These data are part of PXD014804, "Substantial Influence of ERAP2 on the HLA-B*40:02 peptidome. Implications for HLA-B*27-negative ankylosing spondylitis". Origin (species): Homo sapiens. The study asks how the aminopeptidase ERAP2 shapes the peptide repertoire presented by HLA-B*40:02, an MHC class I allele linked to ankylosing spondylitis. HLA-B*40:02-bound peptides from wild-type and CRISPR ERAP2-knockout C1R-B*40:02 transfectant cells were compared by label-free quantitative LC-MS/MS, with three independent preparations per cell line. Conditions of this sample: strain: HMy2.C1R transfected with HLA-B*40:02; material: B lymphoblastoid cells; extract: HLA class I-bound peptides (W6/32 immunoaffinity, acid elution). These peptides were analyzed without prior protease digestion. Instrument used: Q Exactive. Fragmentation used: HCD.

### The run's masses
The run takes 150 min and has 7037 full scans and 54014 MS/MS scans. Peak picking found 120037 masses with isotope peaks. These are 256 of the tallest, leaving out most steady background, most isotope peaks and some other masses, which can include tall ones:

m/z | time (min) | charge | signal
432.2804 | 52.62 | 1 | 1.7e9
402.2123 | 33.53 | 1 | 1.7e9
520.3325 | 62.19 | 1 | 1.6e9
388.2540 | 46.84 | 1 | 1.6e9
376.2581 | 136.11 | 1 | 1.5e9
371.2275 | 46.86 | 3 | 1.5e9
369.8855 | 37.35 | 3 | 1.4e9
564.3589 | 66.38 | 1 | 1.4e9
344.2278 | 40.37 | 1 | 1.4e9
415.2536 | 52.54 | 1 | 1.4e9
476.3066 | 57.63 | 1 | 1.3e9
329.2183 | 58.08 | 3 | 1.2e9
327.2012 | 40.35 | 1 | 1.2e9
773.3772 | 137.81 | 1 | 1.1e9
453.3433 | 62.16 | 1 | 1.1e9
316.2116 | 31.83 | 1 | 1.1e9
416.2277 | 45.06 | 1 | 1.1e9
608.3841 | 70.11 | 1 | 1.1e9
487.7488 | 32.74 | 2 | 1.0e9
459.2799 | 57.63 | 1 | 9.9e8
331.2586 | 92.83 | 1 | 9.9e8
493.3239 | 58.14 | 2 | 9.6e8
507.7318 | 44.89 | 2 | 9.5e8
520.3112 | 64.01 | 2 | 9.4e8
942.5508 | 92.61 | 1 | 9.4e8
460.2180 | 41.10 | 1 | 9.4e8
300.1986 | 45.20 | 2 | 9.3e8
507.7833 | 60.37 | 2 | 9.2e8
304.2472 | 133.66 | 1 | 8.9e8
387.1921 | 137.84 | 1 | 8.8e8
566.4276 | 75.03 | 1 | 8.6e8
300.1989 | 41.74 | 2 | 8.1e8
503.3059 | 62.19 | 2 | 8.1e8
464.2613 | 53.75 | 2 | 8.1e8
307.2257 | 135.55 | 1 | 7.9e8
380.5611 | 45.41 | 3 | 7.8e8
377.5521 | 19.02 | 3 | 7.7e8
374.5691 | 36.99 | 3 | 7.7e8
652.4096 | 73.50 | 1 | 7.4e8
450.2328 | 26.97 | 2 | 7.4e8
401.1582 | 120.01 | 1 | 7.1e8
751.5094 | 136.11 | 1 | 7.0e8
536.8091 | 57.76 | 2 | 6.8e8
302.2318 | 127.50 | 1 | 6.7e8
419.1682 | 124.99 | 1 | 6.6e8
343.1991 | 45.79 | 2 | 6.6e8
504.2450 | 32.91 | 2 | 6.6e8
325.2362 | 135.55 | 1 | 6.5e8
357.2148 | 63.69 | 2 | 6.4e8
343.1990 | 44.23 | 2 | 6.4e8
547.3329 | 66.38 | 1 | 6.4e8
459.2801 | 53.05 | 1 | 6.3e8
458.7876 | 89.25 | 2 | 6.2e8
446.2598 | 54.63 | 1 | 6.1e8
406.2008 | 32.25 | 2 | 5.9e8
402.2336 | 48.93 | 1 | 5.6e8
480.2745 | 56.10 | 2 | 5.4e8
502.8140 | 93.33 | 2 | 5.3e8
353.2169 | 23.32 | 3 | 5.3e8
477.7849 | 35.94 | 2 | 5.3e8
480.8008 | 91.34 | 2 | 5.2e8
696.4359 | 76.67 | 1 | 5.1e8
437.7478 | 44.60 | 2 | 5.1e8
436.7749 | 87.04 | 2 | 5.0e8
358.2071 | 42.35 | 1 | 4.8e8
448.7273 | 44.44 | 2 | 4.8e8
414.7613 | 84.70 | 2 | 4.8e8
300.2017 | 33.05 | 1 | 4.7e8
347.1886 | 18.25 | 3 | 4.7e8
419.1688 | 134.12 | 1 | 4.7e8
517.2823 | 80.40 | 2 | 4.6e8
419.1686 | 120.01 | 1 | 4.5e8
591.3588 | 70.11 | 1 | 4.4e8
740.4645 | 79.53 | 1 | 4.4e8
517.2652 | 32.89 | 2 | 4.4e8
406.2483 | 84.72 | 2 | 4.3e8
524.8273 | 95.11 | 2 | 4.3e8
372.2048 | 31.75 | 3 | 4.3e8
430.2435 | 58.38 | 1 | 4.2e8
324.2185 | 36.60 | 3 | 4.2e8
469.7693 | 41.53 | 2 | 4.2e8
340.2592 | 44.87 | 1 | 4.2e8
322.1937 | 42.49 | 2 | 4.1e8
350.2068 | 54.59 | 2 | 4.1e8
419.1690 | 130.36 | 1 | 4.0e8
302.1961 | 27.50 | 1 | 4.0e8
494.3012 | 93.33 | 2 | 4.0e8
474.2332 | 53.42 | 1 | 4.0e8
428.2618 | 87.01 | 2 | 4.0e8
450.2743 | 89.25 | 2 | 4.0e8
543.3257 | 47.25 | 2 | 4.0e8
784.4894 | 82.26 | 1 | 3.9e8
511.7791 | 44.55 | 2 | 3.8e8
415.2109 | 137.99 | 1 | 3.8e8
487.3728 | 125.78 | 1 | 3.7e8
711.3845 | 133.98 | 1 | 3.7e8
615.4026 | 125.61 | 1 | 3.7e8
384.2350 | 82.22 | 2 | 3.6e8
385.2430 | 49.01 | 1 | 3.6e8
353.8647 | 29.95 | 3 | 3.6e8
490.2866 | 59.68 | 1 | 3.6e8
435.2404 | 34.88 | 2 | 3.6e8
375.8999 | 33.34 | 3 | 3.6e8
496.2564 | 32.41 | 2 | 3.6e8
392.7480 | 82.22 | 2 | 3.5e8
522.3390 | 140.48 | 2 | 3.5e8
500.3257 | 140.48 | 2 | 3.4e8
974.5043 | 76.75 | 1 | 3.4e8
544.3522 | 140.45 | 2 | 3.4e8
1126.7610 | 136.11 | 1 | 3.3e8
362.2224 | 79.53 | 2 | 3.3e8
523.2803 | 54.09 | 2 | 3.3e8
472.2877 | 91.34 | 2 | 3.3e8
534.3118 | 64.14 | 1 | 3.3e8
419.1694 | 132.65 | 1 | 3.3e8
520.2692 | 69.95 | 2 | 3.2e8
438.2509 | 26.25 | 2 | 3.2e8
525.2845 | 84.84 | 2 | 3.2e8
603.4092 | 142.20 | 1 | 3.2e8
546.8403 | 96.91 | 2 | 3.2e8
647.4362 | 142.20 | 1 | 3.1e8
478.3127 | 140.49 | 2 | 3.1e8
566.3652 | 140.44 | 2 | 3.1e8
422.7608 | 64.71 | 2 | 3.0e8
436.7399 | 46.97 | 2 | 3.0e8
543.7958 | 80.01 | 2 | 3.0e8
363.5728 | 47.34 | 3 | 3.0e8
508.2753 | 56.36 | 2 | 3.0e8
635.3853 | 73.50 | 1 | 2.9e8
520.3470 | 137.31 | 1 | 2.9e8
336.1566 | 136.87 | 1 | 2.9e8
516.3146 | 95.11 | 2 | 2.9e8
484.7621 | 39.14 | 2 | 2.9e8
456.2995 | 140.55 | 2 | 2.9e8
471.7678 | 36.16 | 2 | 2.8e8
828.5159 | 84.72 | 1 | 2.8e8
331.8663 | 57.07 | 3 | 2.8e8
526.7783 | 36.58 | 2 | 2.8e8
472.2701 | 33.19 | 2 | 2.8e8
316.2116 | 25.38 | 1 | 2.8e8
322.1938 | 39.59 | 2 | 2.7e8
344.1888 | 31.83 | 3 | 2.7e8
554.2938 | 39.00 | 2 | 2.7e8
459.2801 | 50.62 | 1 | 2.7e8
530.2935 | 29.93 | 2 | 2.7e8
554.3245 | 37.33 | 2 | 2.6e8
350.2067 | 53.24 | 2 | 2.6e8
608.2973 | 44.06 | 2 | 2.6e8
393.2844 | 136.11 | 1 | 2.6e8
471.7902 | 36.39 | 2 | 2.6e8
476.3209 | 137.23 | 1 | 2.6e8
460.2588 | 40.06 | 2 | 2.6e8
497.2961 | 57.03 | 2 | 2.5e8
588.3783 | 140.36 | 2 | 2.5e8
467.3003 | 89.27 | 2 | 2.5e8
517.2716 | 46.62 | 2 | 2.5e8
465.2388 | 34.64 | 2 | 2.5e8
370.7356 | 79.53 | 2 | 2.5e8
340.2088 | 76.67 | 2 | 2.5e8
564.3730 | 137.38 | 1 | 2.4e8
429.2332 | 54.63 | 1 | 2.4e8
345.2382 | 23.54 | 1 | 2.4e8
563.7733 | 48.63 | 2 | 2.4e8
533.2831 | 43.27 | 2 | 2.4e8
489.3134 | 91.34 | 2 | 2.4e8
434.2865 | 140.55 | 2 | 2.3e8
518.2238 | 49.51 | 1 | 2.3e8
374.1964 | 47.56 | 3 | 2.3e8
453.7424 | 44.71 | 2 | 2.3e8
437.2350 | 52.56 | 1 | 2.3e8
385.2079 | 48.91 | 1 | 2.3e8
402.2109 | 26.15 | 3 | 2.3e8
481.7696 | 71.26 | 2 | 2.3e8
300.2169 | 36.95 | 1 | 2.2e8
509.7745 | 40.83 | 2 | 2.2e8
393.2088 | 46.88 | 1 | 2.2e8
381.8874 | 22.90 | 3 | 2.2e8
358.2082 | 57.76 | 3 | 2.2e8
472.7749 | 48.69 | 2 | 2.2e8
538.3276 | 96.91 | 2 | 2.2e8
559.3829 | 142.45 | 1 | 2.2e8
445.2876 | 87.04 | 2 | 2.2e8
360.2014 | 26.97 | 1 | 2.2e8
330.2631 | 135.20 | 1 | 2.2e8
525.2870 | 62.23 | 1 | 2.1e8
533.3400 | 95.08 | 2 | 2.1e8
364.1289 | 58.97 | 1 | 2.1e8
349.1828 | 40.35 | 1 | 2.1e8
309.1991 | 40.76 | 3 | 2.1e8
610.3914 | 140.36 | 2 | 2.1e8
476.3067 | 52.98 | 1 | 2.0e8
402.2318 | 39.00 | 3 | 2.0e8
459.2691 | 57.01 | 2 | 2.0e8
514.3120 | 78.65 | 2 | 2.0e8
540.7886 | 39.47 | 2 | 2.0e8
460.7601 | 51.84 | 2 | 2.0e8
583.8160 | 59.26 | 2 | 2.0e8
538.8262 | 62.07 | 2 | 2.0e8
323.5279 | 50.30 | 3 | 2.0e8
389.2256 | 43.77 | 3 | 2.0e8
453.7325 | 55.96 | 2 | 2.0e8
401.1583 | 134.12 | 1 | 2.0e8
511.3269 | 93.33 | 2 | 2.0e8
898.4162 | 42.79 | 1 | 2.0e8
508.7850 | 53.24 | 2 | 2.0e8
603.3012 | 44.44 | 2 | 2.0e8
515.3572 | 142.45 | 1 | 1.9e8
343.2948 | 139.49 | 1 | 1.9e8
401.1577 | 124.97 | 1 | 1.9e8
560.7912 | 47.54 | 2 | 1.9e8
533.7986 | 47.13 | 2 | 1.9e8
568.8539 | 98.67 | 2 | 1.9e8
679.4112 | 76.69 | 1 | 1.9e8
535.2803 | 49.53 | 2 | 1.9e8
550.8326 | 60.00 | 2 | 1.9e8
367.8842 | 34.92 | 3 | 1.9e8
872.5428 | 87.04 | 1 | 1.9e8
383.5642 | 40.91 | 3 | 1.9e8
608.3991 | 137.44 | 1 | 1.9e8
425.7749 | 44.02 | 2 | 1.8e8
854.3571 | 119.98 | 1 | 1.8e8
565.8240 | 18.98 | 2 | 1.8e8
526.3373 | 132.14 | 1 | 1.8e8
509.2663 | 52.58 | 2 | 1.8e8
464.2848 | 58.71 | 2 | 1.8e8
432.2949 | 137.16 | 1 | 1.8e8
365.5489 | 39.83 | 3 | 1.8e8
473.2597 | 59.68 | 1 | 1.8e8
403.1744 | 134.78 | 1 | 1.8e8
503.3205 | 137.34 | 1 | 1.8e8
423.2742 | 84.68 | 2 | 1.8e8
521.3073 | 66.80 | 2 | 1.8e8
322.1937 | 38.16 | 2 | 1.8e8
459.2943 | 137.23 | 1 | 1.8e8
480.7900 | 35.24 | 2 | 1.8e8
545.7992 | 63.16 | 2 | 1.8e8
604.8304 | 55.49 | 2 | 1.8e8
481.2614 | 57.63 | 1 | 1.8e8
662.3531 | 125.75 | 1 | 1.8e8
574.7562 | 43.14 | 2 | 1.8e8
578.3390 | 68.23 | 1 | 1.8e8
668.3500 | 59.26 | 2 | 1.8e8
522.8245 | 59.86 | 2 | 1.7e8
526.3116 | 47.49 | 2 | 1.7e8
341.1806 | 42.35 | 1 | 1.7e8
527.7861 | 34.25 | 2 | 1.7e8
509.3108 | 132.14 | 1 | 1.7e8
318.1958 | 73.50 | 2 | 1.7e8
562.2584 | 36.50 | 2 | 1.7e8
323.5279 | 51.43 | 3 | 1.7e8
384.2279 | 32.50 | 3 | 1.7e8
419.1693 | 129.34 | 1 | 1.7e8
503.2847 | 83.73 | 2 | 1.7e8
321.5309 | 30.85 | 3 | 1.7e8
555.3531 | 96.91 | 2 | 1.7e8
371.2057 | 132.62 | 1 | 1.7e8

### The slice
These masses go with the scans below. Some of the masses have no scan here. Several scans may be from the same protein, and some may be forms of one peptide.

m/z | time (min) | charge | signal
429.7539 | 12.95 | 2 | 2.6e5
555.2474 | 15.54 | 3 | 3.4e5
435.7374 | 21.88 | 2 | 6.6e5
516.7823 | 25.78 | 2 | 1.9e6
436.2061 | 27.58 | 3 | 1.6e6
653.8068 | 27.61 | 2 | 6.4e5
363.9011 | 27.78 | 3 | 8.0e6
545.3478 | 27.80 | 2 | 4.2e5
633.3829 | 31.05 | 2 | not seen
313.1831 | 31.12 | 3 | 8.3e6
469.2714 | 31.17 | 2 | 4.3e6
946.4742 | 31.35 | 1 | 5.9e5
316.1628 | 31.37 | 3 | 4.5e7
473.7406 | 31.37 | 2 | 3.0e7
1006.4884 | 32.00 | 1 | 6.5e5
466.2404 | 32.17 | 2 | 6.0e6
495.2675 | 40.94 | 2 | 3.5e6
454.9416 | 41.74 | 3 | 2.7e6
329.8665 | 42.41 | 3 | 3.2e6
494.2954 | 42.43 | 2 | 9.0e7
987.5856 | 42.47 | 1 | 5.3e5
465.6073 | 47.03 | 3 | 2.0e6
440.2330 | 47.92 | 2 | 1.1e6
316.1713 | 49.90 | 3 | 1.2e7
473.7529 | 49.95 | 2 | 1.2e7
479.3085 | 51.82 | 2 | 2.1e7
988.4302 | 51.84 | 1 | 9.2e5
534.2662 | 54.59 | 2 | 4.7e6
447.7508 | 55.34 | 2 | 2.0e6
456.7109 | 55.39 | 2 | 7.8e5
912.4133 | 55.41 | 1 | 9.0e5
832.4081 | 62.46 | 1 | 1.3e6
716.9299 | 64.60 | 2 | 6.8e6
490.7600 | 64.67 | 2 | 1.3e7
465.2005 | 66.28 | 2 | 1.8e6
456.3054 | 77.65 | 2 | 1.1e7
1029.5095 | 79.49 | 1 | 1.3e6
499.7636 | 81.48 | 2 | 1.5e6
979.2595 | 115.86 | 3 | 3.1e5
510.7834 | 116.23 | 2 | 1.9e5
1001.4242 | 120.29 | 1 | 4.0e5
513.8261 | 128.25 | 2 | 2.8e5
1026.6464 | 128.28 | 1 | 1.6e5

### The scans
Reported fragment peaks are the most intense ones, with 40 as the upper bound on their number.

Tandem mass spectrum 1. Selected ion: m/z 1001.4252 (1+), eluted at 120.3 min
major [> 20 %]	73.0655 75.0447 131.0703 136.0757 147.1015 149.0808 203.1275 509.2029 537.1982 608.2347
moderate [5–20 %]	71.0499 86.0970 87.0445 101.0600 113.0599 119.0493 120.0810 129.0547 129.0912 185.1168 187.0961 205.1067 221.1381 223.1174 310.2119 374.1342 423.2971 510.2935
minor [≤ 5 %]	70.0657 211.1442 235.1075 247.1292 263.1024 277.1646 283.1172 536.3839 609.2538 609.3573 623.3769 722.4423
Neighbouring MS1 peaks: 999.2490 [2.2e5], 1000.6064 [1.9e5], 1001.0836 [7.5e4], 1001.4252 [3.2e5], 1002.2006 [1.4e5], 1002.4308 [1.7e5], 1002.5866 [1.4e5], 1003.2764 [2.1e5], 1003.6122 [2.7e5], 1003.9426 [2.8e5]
Ion assignments: imm Y 136.0757; b(4) 537.1982; a(4) 509.2029; b(5) 608.2347; b(3) 374.1342; imm F 120.0810; imm L/I 86.0970; y(2) 247.1292
Peptide call: [-17.0265]-QDFYAFDL 85%
Source protein: Integrator complex assembly factor WDR73 (WDR73, Q6P4I2)

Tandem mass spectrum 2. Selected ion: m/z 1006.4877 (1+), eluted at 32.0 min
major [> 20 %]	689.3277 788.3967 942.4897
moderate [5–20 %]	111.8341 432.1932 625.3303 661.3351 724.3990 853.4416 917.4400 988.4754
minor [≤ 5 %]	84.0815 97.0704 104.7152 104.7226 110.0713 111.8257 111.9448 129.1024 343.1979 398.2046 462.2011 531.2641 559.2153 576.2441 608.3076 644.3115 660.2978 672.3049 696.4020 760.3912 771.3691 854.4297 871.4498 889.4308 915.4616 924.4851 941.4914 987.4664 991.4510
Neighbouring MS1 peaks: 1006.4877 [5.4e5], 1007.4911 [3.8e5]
Ion assignments: p-CH4SO 942.4897; b(6) 689.3277; b(7) 788.3967; b(8) 917.4400; b(7)-CH4SO 724.3990; b(6)-CH4SO 625.3303; b(8)-CH4SO 853.4416; a(6) 661.3351; p-H2O 988.4754; internal GM[+15.9949]NI 432.1932; b(5)-NH3 559.2153; b(6)-NH3 672.3049; b(4)-CH4SO 398.2046; b(5) 576.2441; imm K-NH3 84.0815; b(7)-NH3 771.3691; b(4) 462.2011
Peptide call: KEGM[+15.9949]NIVEA 99%
Source protein: Peptidyl-prolyl cis-trans isomerase A (PPIA, P62937)

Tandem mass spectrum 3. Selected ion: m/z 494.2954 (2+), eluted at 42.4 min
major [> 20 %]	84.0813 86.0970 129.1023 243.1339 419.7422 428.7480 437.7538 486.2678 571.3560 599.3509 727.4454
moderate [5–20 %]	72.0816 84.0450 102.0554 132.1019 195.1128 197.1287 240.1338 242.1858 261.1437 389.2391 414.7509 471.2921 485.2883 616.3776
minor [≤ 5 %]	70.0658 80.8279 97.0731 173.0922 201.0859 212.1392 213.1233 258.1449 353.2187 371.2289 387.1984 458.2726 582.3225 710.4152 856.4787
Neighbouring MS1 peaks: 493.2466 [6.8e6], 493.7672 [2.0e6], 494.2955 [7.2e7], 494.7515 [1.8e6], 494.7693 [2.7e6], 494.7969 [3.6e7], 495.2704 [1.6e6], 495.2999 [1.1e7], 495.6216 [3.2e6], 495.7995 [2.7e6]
Ion assignments: b(5) 599.3509; b(7)^2 428.7480; b(6) 727.4454; y(2)-H2O 243.1339; b(7)-H2O^2 419.7422; imm L/I 86.0970; b(4) 486.2678; a(5) 571.3560; imm K-NH3 84.0813; y(3) 389.2391; y(1) 132.1019; imm E 102.0554; p-H2O^2 485.2883; internal KE-H2O 240.1338; y(2) 261.1437; imm V 72.0816; internal IK 242.1858; imm E-H2O 84.0450; b(6)-NH3 710.4152; internal KE 258.1449; a(4) 458.2726; y(3)-H2O 371.2289; b(5)-NH3 582.3225; b(3) 387.1984
Peptide call: RETVIKEL 75%; else ISRELKEI 25%
Source protein: Dynactin subunit 1 (DCTN1, Q14203), if the peptide is right

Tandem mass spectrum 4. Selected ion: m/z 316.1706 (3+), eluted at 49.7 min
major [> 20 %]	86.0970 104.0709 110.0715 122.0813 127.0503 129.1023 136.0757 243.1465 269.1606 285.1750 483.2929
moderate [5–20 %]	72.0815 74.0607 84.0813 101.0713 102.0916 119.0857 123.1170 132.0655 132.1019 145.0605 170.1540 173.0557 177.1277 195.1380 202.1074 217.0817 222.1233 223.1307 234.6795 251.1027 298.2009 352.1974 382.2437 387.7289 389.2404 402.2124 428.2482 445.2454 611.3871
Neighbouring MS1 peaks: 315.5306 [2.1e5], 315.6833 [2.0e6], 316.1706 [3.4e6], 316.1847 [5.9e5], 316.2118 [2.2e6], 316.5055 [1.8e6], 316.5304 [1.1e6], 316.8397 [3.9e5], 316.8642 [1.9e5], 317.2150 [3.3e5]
Ion assignments: imm L/I 86.0970; imm Y 136.0757; y(2) 269.1606; imm H 110.0715; y(4) 483.2929; imm K-NH3 84.0813; y(6)^2 387.7289; y(7)^2 445.2454; a(2) 145.0605; y(5) 611.3871; b(2) 173.0557; imm T 74.0607; y(1) 132.1019; internal TIH 352.1974; y(3) 382.2437
Peptide call: GDYKTIHL 99%
Source protein: Staphylococcal nuclease domain-containing protein 1 (SND1, Q7KZF4)

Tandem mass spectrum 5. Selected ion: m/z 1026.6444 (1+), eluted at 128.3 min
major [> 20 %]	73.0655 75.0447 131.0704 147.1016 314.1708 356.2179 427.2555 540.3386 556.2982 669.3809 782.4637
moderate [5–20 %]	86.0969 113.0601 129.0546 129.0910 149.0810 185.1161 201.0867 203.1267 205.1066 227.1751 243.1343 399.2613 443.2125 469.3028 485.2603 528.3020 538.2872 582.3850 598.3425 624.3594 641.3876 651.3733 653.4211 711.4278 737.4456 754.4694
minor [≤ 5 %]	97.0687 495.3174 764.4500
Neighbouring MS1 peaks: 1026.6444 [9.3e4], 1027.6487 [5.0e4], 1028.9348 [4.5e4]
Ion assignments: b(6) 669.3809; b(5) 556.2982; b(7) 782.4637; b(4) 427.2555; b(3) 314.1708; internal EII 356.2179; internal IIEL 469.3028; imm L/I 86.0969; a(6) 641.3876; b(5)-H2O 538.2872; internal EI 243.1343; b(6)-H2O 651.3733; a(7) 754.4694; y(5)-H2O 582.3850; a(5) 528.3020; internal EIIE 485.2603; y(2)-H2O 227.1751; a(4) 399.2613; b(2) 201.0867; b(7)-H2O 764.4500
Peptide call: AEIIELLIL 99%
Source protein: Serine/threonine-protein phosphatase 6 regulatory ankyrin repeat subunit B (ANKRD44, Q8N8A2) (or a close relative)

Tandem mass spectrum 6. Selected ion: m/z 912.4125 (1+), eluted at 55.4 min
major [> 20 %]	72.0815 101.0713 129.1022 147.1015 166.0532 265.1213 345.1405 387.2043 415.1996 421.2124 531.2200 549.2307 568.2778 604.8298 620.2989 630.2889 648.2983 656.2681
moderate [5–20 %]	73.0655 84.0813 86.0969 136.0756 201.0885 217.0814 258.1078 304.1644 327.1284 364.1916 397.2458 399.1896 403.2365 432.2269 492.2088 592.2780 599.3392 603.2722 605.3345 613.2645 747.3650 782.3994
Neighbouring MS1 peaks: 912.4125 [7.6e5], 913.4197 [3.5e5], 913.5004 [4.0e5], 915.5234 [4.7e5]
Ion assignments: y(2) 265.1213; b(6) 648.2983; y(5) 568.2778; b(3) 345.1405; y(1) 166.0532; b(5) 549.2307; b(6)-H2O 630.2889; y(4) 421.2124; imm Q 101.0713; imm V 72.0815; b(5)-H2O 531.2200; internal FGVV 403.2365; b(2) 217.0814; internal QFGV 432.2269; internal FGV 304.1644; b(7) 747.3650; b(4) 492.2088; y(3) 364.1916; internal EQ 258.1078
Peptide call: SEQFGVVM[+15.9949] 99%
Source protein: Protein diaphanous homolog 1 (DIAPH1, O60610)

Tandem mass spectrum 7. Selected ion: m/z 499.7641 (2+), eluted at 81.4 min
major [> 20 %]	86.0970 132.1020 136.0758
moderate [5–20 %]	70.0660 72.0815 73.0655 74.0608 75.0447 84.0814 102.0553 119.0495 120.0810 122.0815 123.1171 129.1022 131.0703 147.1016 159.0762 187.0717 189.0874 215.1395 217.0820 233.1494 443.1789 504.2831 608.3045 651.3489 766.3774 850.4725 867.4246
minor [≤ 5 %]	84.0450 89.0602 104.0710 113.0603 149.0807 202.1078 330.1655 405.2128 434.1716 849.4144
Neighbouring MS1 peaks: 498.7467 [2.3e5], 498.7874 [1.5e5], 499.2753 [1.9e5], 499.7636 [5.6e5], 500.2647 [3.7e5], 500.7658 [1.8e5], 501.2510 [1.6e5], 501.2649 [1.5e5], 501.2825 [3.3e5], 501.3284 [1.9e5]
Ion assignments: imm L/I 86.0970; y(1) 132.1020; imm V 72.0815; imm T 74.0608; imm K-NH3 84.0814; y(2) 233.1494; imm F 120.0810; b(6) 766.3774; internal DT 217.0820; b(4) 504.2831; y(2)-H2O 215.1395; imm E 102.0553; internal DT-CO 189.0874; b(5) 651.3489; b(7) 867.4246; y(3)-H2O 330.1655; imm E-H2O 84.0450; b(7)-H2O 849.4144; b(3) 405.2128
Peptide call: KEFVFDTI 98%
Source protein: TNF receptor-associated factor 4 (TRAF4, Q9BUZ4)

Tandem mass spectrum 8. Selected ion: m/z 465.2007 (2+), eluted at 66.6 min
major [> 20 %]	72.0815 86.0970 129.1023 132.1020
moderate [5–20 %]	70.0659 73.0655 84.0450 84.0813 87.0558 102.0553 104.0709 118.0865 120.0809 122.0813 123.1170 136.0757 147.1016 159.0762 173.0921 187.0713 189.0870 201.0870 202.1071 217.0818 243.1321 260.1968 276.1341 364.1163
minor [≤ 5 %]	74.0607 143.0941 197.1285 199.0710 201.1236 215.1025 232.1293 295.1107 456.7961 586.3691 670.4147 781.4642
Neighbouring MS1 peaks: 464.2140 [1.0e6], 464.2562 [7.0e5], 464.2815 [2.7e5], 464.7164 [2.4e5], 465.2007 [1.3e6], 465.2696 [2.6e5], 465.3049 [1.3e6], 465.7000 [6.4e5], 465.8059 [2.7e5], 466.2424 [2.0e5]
Ion assignments: imm L/I 86.0970; y(1) 132.1020; imm E 102.0553; imm F 120.0809; b(2) 217.0818; y(2)-H2O 243.1321; a(2) 189.0870; imm E-H2O 84.0450; b(3) 364.1163; internal AS 159.0762; internal M[+15.9949]F 295.1107; b(2)-H2O 199.0710
Peptide call: SEM[+15.9949]FASEL 90%
Source protein: TIMELESS-interacting protein (TIPIN, Q9BVW5)

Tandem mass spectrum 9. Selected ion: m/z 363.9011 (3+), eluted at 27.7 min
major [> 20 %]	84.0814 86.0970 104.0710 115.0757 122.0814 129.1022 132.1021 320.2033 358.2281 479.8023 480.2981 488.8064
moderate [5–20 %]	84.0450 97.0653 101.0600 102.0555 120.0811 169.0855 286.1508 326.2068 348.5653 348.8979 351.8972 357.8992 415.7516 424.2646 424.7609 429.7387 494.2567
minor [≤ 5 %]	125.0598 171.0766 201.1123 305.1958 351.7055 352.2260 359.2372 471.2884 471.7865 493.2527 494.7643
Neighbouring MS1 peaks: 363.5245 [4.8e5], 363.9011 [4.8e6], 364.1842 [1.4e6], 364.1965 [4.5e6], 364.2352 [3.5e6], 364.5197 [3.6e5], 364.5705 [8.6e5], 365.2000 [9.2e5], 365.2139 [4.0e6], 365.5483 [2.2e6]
Ion assignments: imm L/I 86.0970; b(7)^2 479.8023; imm K-NH3 84.0814; p-NH3^3 358.2281; y(1) 132.1021; b(6)^2 415.7516; imm E-H2O 84.0450; p-H2O^3 357.8992; imm E 102.0555; b(2) 286.1508; imm F 120.0811; b(7)-NH3^2+i 471.7865; b(7)-NH3^2 471.2884; b(5)^2 351.7055
Peptide call: REFLRKKL 95%
Source protein: Staphylococcal nuclease domain-containing protein 1 (SND1, Q7KZF4)

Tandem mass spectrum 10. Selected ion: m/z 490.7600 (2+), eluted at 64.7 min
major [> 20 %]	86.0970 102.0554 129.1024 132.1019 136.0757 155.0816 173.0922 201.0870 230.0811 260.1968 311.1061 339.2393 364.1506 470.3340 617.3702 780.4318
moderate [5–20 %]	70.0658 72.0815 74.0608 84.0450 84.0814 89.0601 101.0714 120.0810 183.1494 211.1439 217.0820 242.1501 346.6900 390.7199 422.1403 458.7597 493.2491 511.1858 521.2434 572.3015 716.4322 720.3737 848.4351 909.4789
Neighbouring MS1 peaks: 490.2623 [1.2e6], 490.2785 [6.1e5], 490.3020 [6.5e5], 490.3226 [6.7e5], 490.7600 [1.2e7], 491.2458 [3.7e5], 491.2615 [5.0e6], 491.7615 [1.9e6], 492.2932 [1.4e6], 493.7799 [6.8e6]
Ion assignments: a(2) 173.0922; y(4) 470.3340; imm L/I 86.0970; b(2) 201.0870; imm Y 136.0757; y(2) 260.1968; y(6) 780.4318; y(1) 132.1019; internal PIK 339.2393; imm E 102.0554; b(3) 364.1506; internal YM[+15.9949] 311.1061; y(5) 617.3702; imm K-NH3 84.0814; b(4) 511.1858; y(6)-CH4SO 716.4322; internal PI-CO 183.1494; y(6)^2 390.7199; internal YM[+15.9949]PI 521.2434; internal PI 211.1439; imm E-H2O 84.0450; imm P 70.0658; y(7) 909.4789; p-CH4SO^2 458.7597
Peptide call: AEYM[+15.9949]PIKL 99%
Source protein: Protein strawberry notch homolog 1 (SBNO1, A3KN83)

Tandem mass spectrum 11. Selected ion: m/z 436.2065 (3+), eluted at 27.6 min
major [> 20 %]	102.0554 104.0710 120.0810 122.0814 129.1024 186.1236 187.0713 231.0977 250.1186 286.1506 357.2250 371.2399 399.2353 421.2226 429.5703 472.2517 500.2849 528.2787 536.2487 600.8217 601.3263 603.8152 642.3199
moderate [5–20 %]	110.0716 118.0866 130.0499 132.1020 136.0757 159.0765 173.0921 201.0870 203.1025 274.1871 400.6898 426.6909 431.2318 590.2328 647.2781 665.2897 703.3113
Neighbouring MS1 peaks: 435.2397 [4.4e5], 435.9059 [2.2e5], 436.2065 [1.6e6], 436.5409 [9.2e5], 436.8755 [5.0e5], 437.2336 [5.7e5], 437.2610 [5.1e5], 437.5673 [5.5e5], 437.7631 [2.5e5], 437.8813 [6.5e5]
Ion assignments: b(3) 399.2353; imm E 102.0554; b(4) 528.2787; b(2) 286.1506; y(3) 421.2226; b(5) 642.3199; y(4) 536.2487; a(3) 371.2399; y(4)-CH4SO 472.2517; y(3)-CH4SO 357.2250; a(4) 500.2849; y(1) 118.0866; y(2) 274.1871; y(5) 665.2897; y(5)-H2O 647.2781
Peptide call: REIENEDM[+15.9949]RV 99%
Source protein: Protein diaphanous homolog 1 (DIAPH1, O60610)

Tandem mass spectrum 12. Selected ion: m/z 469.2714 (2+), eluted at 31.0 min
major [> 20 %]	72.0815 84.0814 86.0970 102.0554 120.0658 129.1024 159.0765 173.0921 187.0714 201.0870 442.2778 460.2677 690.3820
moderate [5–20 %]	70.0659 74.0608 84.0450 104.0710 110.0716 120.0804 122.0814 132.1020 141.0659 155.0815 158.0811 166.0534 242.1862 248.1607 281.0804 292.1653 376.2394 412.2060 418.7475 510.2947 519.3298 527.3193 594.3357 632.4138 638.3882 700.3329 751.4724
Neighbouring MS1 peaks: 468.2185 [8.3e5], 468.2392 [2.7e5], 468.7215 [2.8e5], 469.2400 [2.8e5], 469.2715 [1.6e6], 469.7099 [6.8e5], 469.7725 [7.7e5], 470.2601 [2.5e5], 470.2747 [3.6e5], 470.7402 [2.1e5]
Ion assignments: imm L/I 86.0970; imm V 72.0815; b(2) 187.0714; a(2) 159.0765; y(1) 120.0658; imm K-NH3 84.0814; y(1)-H2O 102.0554; b(6) 690.3820; p-H2O^2 460.2677; b(5) 527.3193; y(6)^2 376.2394; y(5) 638.3882; imm T 74.0608; internal KVYK 519.3298; y(4) 510.2947; y(6) 751.4724; y(2) 248.1607; imm E-H2O 84.0450
Peptide call: GELKVYKT 99%
Source protein: Centromere protein C (CENPC, Q03188)

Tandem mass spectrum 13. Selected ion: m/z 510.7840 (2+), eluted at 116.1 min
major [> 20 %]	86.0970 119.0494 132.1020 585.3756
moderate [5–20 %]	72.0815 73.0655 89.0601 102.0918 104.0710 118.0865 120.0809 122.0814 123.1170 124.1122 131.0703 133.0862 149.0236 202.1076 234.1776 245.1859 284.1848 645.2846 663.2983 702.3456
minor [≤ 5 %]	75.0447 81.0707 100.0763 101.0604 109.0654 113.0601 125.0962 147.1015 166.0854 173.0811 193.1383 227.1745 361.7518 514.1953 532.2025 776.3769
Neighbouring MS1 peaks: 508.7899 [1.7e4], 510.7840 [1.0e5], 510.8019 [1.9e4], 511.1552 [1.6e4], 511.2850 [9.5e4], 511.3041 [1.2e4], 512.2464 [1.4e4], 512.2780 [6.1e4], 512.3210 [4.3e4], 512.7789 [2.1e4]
Ion assignments: no assignments
Peptide call: unidentified

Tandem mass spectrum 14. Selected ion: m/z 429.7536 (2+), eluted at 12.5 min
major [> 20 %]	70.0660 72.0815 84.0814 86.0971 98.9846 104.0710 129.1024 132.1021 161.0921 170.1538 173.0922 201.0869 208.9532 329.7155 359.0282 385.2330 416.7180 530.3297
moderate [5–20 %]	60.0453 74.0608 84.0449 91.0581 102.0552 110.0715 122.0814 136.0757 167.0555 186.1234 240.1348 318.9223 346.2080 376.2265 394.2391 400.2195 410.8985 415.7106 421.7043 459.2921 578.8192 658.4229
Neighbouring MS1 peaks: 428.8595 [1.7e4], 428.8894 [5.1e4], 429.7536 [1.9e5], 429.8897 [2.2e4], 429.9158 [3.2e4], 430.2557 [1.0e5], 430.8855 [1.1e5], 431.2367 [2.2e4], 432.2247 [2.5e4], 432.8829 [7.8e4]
Ion assignments: imm K-NH3 84.0814; imm L/I 86.0971; y(7)^2 329.7155; a(2) 173.0922; y(6) 530.3297; b(8)^2 385.2330; y(2) 161.0921; b(2) 201.0869; y(7) 658.4229; y(5) 459.2921; imm E-H2O 84.0449; b(4) 400.2195; y(4) 346.2080; imm E 102.0552; y(8)^2 394.2391; b(8)-H2O^2 376.2265
Peptide call: AEKALGKAA 90%
Source protein: Replication termination factor 2 (RTF2, Q9BY42)

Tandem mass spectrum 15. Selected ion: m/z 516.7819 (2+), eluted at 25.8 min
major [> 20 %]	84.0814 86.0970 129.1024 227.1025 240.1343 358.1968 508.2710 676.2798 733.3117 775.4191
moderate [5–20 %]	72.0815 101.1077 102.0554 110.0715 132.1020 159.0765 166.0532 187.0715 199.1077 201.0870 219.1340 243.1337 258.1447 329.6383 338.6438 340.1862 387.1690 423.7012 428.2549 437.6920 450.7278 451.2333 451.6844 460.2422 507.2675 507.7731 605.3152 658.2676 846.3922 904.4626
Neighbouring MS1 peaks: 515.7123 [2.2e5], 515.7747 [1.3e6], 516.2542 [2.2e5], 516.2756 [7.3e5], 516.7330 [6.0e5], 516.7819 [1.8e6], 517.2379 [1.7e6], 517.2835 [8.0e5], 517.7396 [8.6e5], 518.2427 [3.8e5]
Ion assignments: imm K-NH3 84.0814; imm L/I 86.0970; p-NH3^2 508.2710; b(2)-H2O 240.1343; y(7) 775.4191; y(1) 132.1020; p-H2O^2 507.7731; y(8) 904.4626; y(2) 219.1340; imm E 102.0554; imm V 72.0815; y(5) 605.3152; b(8)^2 451.2333; a(1) 101.1077; b(2) 258.1447; b(4) 428.2549
Peptide call: KEAVKEESI 99%
Source protein: Dynamin-like GTPase OPA1, mitochondrial (OPA1, O60313)

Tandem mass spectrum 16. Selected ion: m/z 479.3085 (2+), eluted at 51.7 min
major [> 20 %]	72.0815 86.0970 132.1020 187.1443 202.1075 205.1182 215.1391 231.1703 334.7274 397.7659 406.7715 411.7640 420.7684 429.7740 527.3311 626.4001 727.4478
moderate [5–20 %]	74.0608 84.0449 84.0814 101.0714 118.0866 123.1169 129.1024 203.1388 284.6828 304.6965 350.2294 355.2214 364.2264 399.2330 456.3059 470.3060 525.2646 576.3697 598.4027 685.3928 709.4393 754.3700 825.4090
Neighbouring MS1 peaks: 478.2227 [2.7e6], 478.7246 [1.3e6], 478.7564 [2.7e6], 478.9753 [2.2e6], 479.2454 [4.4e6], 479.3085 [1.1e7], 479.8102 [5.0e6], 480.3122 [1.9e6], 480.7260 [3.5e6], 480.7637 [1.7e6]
Ion assignments: imm L/I 86.0970; imm V 72.0815; internal TL 215.1391; b(7)^2 420.7684; b(5) 626.4001; b(7)-H2O^2 411.7640; y(2) 231.1703; b(4) 527.3311; internal TL-CO 187.1443; b(6) 727.4478; y(1) 118.0866; b(6)^2 364.2264; imm K-NH3 84.0814; b(5)-H2O^2 304.6965; b(6)-H2O 709.4393; a(5) 598.4027; imm T 74.0608; p-H2O^2 470.3060; b(3) 399.2330; imm E-H2O 84.0449; b(6)-H2O^2 355.2214
Peptide call: REIKVTLV 95%
Source protein: Cyclin-dependent kinase 4 (CDK4, P11802)

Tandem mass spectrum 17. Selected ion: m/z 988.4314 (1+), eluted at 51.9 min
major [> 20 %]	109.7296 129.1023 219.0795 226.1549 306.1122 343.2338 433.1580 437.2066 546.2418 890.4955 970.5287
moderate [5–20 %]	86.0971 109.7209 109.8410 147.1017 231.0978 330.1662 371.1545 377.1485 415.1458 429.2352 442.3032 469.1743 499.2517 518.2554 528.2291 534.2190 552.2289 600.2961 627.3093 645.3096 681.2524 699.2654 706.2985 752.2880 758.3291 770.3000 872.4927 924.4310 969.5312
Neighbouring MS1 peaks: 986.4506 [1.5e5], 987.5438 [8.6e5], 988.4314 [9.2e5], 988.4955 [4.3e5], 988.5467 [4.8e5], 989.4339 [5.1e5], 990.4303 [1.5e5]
Ion assignments: y(4) 437.2066; internal SAM[+15.9949] 306.1122; b(6)-H2O 681.2524; internal SAM[+15.9949]A 377.1485; b(2) 231.0978; b(7)-H2O 752.2880; b(5)-H2O 534.2190; b(6) 699.2654; b(7)-CH4SO 706.2985; y(7) 758.3291; imm L/I 86.0971; b(5) 552.2289; p-CH4SO 924.4310; b(7) 770.3000; internal YSAM[+15.9949] 469.1743
Peptide call: TEYSAM[+15.9949]ASL 99%
Source protein: Paired box protein Pax-5 (PAX5, Q02548)

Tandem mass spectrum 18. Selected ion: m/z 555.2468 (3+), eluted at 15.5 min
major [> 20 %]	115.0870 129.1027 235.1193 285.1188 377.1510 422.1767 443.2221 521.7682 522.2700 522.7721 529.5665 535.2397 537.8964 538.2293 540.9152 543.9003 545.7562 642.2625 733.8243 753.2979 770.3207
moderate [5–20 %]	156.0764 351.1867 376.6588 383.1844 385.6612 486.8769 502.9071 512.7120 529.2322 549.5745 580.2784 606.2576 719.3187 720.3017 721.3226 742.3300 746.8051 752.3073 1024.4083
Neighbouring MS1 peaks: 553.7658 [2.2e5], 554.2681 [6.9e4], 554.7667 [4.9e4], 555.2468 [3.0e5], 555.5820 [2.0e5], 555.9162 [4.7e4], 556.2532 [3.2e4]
Ion assignments: no assignments
Peptide call: none found

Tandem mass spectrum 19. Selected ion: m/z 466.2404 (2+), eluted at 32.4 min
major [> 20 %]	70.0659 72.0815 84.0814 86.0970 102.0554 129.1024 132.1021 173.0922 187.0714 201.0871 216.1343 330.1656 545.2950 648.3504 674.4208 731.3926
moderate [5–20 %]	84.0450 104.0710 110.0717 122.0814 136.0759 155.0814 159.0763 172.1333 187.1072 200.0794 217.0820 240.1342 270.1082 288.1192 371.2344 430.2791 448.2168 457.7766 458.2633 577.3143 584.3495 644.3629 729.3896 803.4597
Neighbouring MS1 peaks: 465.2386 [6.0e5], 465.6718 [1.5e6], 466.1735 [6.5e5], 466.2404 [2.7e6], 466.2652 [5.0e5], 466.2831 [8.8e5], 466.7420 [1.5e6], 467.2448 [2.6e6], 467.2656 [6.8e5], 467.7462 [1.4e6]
Ion assignments: a(2) 173.0922; b(2) 201.0871; imm V 72.0815; y(7) 731.3926; imm K-NH3 84.0814; internal SK 216.1343; y(5) 545.2950; imm E 102.0554; y(3) 330.1656; imm P 70.0659; y(4) 458.2633; y(6) 644.3629; b(3) 288.1192; imm E-H2O 84.0450; internal ES 217.0820; b(3)-H2O 270.1082; internal SV 187.1072
Peptide call: AESVSKPDV 95%
Source protein: Replication termination factor 2 (RTF2, Q9BY42)

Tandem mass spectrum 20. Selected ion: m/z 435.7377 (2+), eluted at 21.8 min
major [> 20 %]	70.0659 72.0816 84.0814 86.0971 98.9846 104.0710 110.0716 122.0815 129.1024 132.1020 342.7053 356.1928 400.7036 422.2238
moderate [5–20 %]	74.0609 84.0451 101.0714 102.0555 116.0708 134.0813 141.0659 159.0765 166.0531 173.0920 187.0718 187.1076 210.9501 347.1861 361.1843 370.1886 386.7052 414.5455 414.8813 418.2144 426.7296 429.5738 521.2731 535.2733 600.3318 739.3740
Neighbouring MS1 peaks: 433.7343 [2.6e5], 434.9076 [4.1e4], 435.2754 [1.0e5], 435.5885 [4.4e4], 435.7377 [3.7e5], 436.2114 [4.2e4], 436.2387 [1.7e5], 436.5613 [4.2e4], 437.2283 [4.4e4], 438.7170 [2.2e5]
Ion assignments: imm L/I 86.0971; imm V 72.0816; y(1) 132.1020; imm K-NH3 84.0814; imm H 110.0716; y(6)^2 342.7053; b(7)^2 370.1886; a(2) 159.0765; b(2) 187.0718; imm E-H2O 84.0451; imm E 102.0555; b(7)-H2O^2 361.1843; imm T 74.0609; p-H2O^2 426.7296; b(7) 739.3740
Peptide call: GEHKTSVL 30%
Source protein: Centromere protein C (CENPC, Q03188), if the peptide is right

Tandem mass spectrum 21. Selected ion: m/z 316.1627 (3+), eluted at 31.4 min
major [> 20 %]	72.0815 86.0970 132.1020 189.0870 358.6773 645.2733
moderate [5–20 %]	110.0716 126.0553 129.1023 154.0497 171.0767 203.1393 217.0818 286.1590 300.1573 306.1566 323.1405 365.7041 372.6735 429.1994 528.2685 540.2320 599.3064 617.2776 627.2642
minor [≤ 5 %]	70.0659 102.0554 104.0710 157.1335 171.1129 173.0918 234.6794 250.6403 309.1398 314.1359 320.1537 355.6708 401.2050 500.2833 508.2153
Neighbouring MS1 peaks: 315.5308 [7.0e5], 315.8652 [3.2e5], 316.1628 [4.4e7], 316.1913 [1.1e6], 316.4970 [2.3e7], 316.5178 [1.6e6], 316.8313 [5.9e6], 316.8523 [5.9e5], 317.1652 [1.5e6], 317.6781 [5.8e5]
Ion assignments: imm L/I 86.0970; imm V 72.0815; y(1) 132.1020; b(6) 645.2733; a(2) 189.0870; b(6)^2 323.1405; b(2) 217.0818; imm H 110.0716; y(2) 203.1393; a(6) 617.2776; b(7)^2 372.6735; internal GPHH 429.1994; b(6)-H2O 627.2642; y(7)^2 365.7041; imm P 70.0659; imm E 102.0554; b(5) 508.2153; b(6)-H2O^2 314.1359; internal VA 171.1129
Peptide call: SEGPHHVAL 99%
Source protein: Dynamin-like GTPase OPA1, mitochondrial (OPA1, O60313)

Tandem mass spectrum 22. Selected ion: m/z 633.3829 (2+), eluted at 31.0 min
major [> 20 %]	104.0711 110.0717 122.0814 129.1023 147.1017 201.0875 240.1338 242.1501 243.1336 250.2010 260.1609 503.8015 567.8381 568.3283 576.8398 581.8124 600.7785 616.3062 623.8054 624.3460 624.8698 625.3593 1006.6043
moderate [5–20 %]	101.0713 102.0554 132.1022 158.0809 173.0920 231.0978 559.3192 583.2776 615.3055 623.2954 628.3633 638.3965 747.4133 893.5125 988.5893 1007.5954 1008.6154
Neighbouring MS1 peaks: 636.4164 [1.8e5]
Ion assignments: p-NH3^2 624.8698; b(9)^2 567.8381; y(2)-H2O 242.1501; b(2)-H2O 240.1338; y(2) 260.1609; b(8) 1006.6043; y(2)-NH3 243.1336; imm H 110.0717; b(8)^2 503.8015; b(7) 893.5125; b(9)-NH3^2 559.3192; b(8)-H2O 988.5893; y(8) 1008.6154; b(5) 628.3633; y(1) 132.1022; y(5) 638.3965; b(6)-H2O 747.4133; imm Q 101.0713; imm E 102.0554
Peptide call: KELEKHKIQL 99%
Source protein: Dynactin subunit 1 (DCTN1, Q14203)

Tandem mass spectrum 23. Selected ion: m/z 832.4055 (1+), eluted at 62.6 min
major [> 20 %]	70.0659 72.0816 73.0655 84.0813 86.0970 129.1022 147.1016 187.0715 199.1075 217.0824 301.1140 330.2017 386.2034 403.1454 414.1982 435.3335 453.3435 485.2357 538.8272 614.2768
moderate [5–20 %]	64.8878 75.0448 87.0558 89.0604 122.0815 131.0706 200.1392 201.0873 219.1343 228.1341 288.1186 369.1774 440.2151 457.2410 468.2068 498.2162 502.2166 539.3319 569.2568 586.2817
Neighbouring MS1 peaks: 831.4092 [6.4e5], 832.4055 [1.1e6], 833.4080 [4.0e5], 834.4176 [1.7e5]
Ion assignments: b(3) 301.1140; a(4) 386.2034; imm L/I 86.0970; b(4) 414.1982; b(6) 614.2768; b(5) 485.2357; b(2) 187.0715; imm N 87.0558; a(5) 457.2410; b(5)-NH3 468.2068; internal AES 288.1186; y(2) 219.1343; a(6) 586.2817
Peptide call: GENIAESL 98%
Source protein: Staphylococcal nuclease domain-containing protein 1 (SND1, Q7KZF4)

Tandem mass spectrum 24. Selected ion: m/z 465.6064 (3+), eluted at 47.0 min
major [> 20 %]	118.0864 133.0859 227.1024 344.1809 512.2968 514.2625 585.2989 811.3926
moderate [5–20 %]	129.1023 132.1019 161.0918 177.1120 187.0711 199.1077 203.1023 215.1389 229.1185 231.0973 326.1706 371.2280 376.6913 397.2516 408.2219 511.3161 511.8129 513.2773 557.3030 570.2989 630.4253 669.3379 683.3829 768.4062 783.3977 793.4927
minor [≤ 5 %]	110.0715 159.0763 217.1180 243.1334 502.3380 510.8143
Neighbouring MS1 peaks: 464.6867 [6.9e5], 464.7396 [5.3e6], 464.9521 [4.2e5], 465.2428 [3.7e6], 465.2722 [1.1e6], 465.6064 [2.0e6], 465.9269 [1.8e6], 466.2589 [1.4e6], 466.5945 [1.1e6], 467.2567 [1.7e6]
Ion assignments: no assignments
Peptide call: not identified

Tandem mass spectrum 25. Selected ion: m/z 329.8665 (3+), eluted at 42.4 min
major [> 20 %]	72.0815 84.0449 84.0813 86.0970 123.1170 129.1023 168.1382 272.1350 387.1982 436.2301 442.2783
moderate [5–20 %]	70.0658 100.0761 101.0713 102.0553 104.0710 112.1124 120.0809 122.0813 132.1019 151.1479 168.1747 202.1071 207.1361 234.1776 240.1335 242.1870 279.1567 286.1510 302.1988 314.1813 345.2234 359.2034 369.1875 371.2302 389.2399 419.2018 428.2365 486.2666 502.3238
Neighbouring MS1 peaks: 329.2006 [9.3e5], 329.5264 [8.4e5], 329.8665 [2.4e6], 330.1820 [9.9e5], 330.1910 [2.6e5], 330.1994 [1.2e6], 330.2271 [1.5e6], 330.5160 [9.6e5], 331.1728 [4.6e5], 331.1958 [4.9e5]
Ion assignments: imm V 72.0815; imm L/I 86.0970; imm E-H2O 84.0449; b(3) 387.1982; imm K-NH3 84.0813; y(3) 389.2399; y(1) 132.1019; b(2) 286.1510; y(4) 502.3238; a(3) 359.2034; b(3)-H2O 369.1875; imm E 102.0553; b(4) 486.2666; y(3)-H2O 371.2302
Peptide call: RETVIKEL 99%
Source protein: Dynactin subunit 1 (DCTN1, Q14203)

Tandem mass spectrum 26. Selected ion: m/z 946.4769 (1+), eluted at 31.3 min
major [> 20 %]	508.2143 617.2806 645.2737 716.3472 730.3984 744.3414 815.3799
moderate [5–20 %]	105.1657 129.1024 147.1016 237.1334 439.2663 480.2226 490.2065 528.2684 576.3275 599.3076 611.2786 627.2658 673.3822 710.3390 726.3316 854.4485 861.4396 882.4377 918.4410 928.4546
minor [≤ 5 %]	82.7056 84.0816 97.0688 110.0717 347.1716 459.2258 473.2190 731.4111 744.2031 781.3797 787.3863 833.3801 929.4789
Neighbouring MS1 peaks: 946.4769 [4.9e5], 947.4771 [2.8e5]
Ion assignments: b(7) 744.3414; b(6) 645.2737; b(8) 815.3799; a(6) 617.2806; y(7) 730.3984; b(5) 508.2143; a(7) 716.3472; p-H2O 928.4546; y(4) 439.2663; internal HV 237.1334; a(5) 480.2226; b(7)-H2O 726.3316; b(6)-H2O 627.2658; y(6) 673.3822; b(5)-H2O 490.2065; y(5) 576.3275; imm H 110.0717; a(8) 787.3863
Peptide call: SEGPHHVAL 99%
Source protein: Dynamin-like GTPase OPA1, mitochondrial (OPA1, O60313)

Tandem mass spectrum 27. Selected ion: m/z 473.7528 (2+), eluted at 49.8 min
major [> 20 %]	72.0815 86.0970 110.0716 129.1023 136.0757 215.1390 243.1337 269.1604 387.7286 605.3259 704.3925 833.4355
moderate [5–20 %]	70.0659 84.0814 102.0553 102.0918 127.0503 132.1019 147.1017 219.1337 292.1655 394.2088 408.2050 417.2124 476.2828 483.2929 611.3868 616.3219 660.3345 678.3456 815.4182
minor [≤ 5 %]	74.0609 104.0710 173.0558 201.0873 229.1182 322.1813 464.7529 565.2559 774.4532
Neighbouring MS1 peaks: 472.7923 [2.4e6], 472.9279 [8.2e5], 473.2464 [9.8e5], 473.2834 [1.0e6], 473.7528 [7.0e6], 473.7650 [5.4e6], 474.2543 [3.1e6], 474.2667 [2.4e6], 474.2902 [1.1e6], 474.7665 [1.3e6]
Same neutral mass as scan 4, at another charge and at about the same time. Shared peaks include that scan's b(2), y(1), y(2), y(4), y(5) and y(6)^2.
Ion assignments: imm L/I 86.0970; internal TI 215.1390; imm H 110.0716; imm Y 136.0757; y(6)^2 387.7286; y(2) 269.1604; imm K-NH3 84.0814; y(4) 483.2929; y(1) 132.1019; y(5) 611.3868; b(7)^2 408.2050; b(6)-H2O 660.3345; b(6) 678.3456; internal YK 292.1655; y(6) 774.4532; b(2) 173.0558; b(5) 565.2559; p-H2O^2 464.7529; imm T 74.0609
Peptide call: GDYKTIHL 99%
Source protein: Staphylococcal nuclease domain-containing protein 1 (SND1, Q7KZF4)
Likely co-fragmented peptide: IEVETRSL (2+), giving y(2) 219.1337; b(2) 243.1337; y(4) 476.2828; y(5) 605.3259; y(6) 704.3925; y(7) 833.4355

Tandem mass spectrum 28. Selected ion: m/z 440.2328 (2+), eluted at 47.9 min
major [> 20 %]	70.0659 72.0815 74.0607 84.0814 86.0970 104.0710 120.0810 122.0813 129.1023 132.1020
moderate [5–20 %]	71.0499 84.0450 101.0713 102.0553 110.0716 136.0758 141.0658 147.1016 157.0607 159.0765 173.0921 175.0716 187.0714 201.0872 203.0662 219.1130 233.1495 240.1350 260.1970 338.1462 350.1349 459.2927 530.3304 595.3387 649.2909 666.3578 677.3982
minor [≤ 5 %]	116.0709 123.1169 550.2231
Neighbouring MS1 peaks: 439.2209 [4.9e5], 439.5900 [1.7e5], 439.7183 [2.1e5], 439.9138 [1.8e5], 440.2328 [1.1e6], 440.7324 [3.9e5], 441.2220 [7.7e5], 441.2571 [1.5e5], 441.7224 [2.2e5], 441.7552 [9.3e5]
Ion assignments: imm L/I 86.0970; imm F 120.0810; y(1) 132.1020; imm K-NH3 84.0814; b(2) 203.0662; y(5) 530.3304; y(2) 260.1970; y(4) 459.2927; a(2) 175.0716; y(6) 677.3982; imm Q-NH3 84.0450; b(3) 350.1349; imm Q 101.0713; internal FA 219.1130
Peptide call: SDFAAQKL 99%
Source protein: Fanconi anemia group B protein (FANCB, Q8NB91)

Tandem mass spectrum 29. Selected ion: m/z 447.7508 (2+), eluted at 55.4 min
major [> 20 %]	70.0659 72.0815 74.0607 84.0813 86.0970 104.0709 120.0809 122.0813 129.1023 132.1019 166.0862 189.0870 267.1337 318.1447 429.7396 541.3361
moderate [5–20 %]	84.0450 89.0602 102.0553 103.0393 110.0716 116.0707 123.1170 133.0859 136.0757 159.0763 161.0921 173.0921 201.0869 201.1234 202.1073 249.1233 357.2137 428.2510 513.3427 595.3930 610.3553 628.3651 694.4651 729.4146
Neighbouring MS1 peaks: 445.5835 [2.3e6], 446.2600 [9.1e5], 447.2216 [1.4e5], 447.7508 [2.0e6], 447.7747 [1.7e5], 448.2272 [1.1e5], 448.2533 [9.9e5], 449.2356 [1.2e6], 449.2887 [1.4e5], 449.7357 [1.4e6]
Ion assignments: y(1) 166.0862; imm L/I 86.0970; imm F 120.0809; imm K-NH3 84.0813; imm V 72.0815; imm T 74.0607; b(5) 541.3361; internal ST 189.0870; y(2) 267.1337; b(6)-H2O 610.3553; b(7) 729.4146; imm E 102.0553; b(4) 428.2510; b(6) 628.3651; imm E-H2O 84.0450; internal ST-CO 161.0921; y(2)-H2O 249.1233; b(3) 357.2137; internal IS 201.1234; a(5) 513.3427
Peptide call: KEVAISTF 99%
Source protein: BRCA1-A complex subunit RAP80 (UIMC1, Q96RL1)

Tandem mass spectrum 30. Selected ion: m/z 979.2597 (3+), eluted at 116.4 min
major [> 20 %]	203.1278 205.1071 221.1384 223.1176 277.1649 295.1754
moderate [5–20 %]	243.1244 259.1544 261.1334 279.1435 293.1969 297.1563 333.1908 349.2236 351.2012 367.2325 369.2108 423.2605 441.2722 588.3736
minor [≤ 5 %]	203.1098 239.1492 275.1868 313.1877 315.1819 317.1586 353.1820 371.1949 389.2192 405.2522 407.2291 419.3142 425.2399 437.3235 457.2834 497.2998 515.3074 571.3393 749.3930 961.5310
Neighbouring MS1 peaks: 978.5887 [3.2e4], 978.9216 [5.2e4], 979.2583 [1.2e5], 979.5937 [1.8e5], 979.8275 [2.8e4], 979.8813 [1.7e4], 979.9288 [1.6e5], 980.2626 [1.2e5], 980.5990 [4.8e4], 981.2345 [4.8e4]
Ion assignments: no assignments
Peptide call: unidentified

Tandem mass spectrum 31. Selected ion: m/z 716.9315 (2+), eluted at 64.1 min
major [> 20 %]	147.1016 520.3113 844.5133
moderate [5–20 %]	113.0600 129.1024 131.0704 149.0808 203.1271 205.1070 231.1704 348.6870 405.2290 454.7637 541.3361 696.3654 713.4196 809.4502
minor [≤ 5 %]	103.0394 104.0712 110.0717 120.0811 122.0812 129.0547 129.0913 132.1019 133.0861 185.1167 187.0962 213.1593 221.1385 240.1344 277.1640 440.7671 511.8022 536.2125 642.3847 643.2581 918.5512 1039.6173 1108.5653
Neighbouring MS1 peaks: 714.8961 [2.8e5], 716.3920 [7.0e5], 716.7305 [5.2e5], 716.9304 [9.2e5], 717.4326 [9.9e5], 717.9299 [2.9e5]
Ion assignments: no assignments
Peptide call: not identified

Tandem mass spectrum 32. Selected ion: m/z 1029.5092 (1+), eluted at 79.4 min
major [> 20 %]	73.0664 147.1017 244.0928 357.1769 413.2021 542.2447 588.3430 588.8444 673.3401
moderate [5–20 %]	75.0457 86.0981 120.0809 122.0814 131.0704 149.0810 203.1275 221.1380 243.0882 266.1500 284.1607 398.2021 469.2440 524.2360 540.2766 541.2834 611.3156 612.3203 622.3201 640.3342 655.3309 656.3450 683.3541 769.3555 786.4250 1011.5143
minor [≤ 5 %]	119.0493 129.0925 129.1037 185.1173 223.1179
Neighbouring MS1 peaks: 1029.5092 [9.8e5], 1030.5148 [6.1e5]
Ion assignments: y(6) 673.3401; b(3) 357.1769; internal PSVEE 542.2447; internal PSVE 413.2021; b(2) 244.0928; imm L/I 86.0981; y(6)-H2O 655.3309; y(7) 786.4250; b(6)-H2O 622.3201; internal PSV 284.1607; internal PSV-H2O 266.1500; b(6) 640.3342; b(5)-NH3 524.2360
Peptide call: NELPSVEEL 90%
Source protein: H/ACA ribonucleoprotein complex non-core subunit NAF1 (NAF1, Q96HR8)

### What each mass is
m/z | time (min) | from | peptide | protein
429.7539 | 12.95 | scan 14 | AEKALGKAA | RTF2
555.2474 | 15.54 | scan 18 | unknown | -
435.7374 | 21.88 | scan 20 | GEHKTSVL (only a guess) | CENPC, if the peptide is right
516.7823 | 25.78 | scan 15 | KEAVKEESI | OPA1
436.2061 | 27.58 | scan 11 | REIENEDM[+15.9949]RV | DIAPH1
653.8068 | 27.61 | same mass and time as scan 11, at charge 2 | REIENEDM[+15.9949]RV | DIAPH1
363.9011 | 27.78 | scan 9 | REFLRKKL | SND1
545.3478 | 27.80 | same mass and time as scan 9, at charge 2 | REFLRKKL | SND1
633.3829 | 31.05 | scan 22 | KELEKHKIQL | DCTN1
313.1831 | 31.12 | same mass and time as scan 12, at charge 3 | GELKVYKT | CENPC
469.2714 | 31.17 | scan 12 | GELKVYKT | CENPC
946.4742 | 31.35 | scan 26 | SEGPHHVAL | OPA1
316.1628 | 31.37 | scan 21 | SEGPHHVAL | OPA1
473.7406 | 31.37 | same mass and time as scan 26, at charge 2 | SEGPHHVAL | OPA1
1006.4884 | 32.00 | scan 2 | KEGM[+15.9949]NIVEA | PPIA
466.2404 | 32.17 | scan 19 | AESVSKPDV | RTF2
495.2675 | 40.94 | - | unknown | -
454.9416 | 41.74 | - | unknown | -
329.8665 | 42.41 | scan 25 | RETVIKEL | DCTN1
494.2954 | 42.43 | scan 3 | RETVIKEL (uncertain) | DCTN1, if the peptide is right
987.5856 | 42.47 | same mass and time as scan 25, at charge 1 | RETVIKEL | DCTN1
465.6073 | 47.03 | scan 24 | unknown | -
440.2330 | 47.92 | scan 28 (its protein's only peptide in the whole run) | SDFAAQKL | FANCB (rests on one peptide)
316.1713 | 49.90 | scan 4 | GDYKTIHL | SND1
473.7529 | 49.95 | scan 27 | GDYKTIHL | SND1
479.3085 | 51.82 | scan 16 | REIKVTLV | CDK4
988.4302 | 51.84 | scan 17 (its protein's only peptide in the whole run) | TEYSAM[+15.9949]ASL | PAX5 (rests on one peptide)
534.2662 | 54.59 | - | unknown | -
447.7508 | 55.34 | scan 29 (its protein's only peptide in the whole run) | KEVAISTF | UIMC1 (rests on one peptide)
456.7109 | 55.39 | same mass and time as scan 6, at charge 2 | SEQFGVVM[+15.9949] | DIAPH1
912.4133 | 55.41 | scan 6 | SEQFGVVM[+15.9949] | DIAPH1
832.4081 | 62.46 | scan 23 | GENIAESL | SND1
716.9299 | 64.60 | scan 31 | unknown | -
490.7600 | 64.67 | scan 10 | AEYM[+15.9949]PIKL | SBNO1
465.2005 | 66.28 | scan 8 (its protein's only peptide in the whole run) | SEM[+15.9949]FASEL | TIPIN (rests on one peptide)
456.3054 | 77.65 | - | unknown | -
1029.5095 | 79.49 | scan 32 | NELPSVEEL | NAF1
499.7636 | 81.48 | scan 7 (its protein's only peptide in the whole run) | KEFVFDTI | TRAF4 (rests on one peptide)
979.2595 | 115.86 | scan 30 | unknown | -
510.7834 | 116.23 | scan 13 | unknown | -
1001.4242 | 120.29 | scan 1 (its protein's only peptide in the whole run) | [-17.0265]-QDFYAFDL | WDR73 (rests on one peptide)
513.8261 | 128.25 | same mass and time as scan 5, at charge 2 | AEIIELLIL | ANKRD44 (or a close relative)
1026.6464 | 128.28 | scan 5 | AEIIELLIL | ANKRD44 (or a close relative)

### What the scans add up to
- Scans 4, 9, 23 and 27: 3 peptides of Staphylococcal nuclease domain-containing protein 1 (SND1, Q7KZF4). These scans cover residues 83-90, 120-127 and 363-370 of its 910 residues.
- Scans 6 and 11: 2 peptides of Protein diaphanous homolog 1 (DIAPH1, O60610). These scans cover residues 351-360 and 920-927 of its 1272 residues.
- Scans 14 and 19: 2 peptides of Replication termination factor 2 (RTF2, Q9BY42). These scans cover residues 71-79 and 205-213 of its 306 residues.
- Scans 15, 21 and 26: 2 peptides of Dynamin-like GTPase OPA1, mitochondrial (OPA1, O60313). These scans cover residues 332-340 and 701-709 of its 960 residues.
- Scans 22 and 25: 2 peptides of Dynactin subunit 1 (DCTN1, Q14203). These scans cover residues 246-255 and 948-955 of its 1278 residues. Scan 3 may belong here too.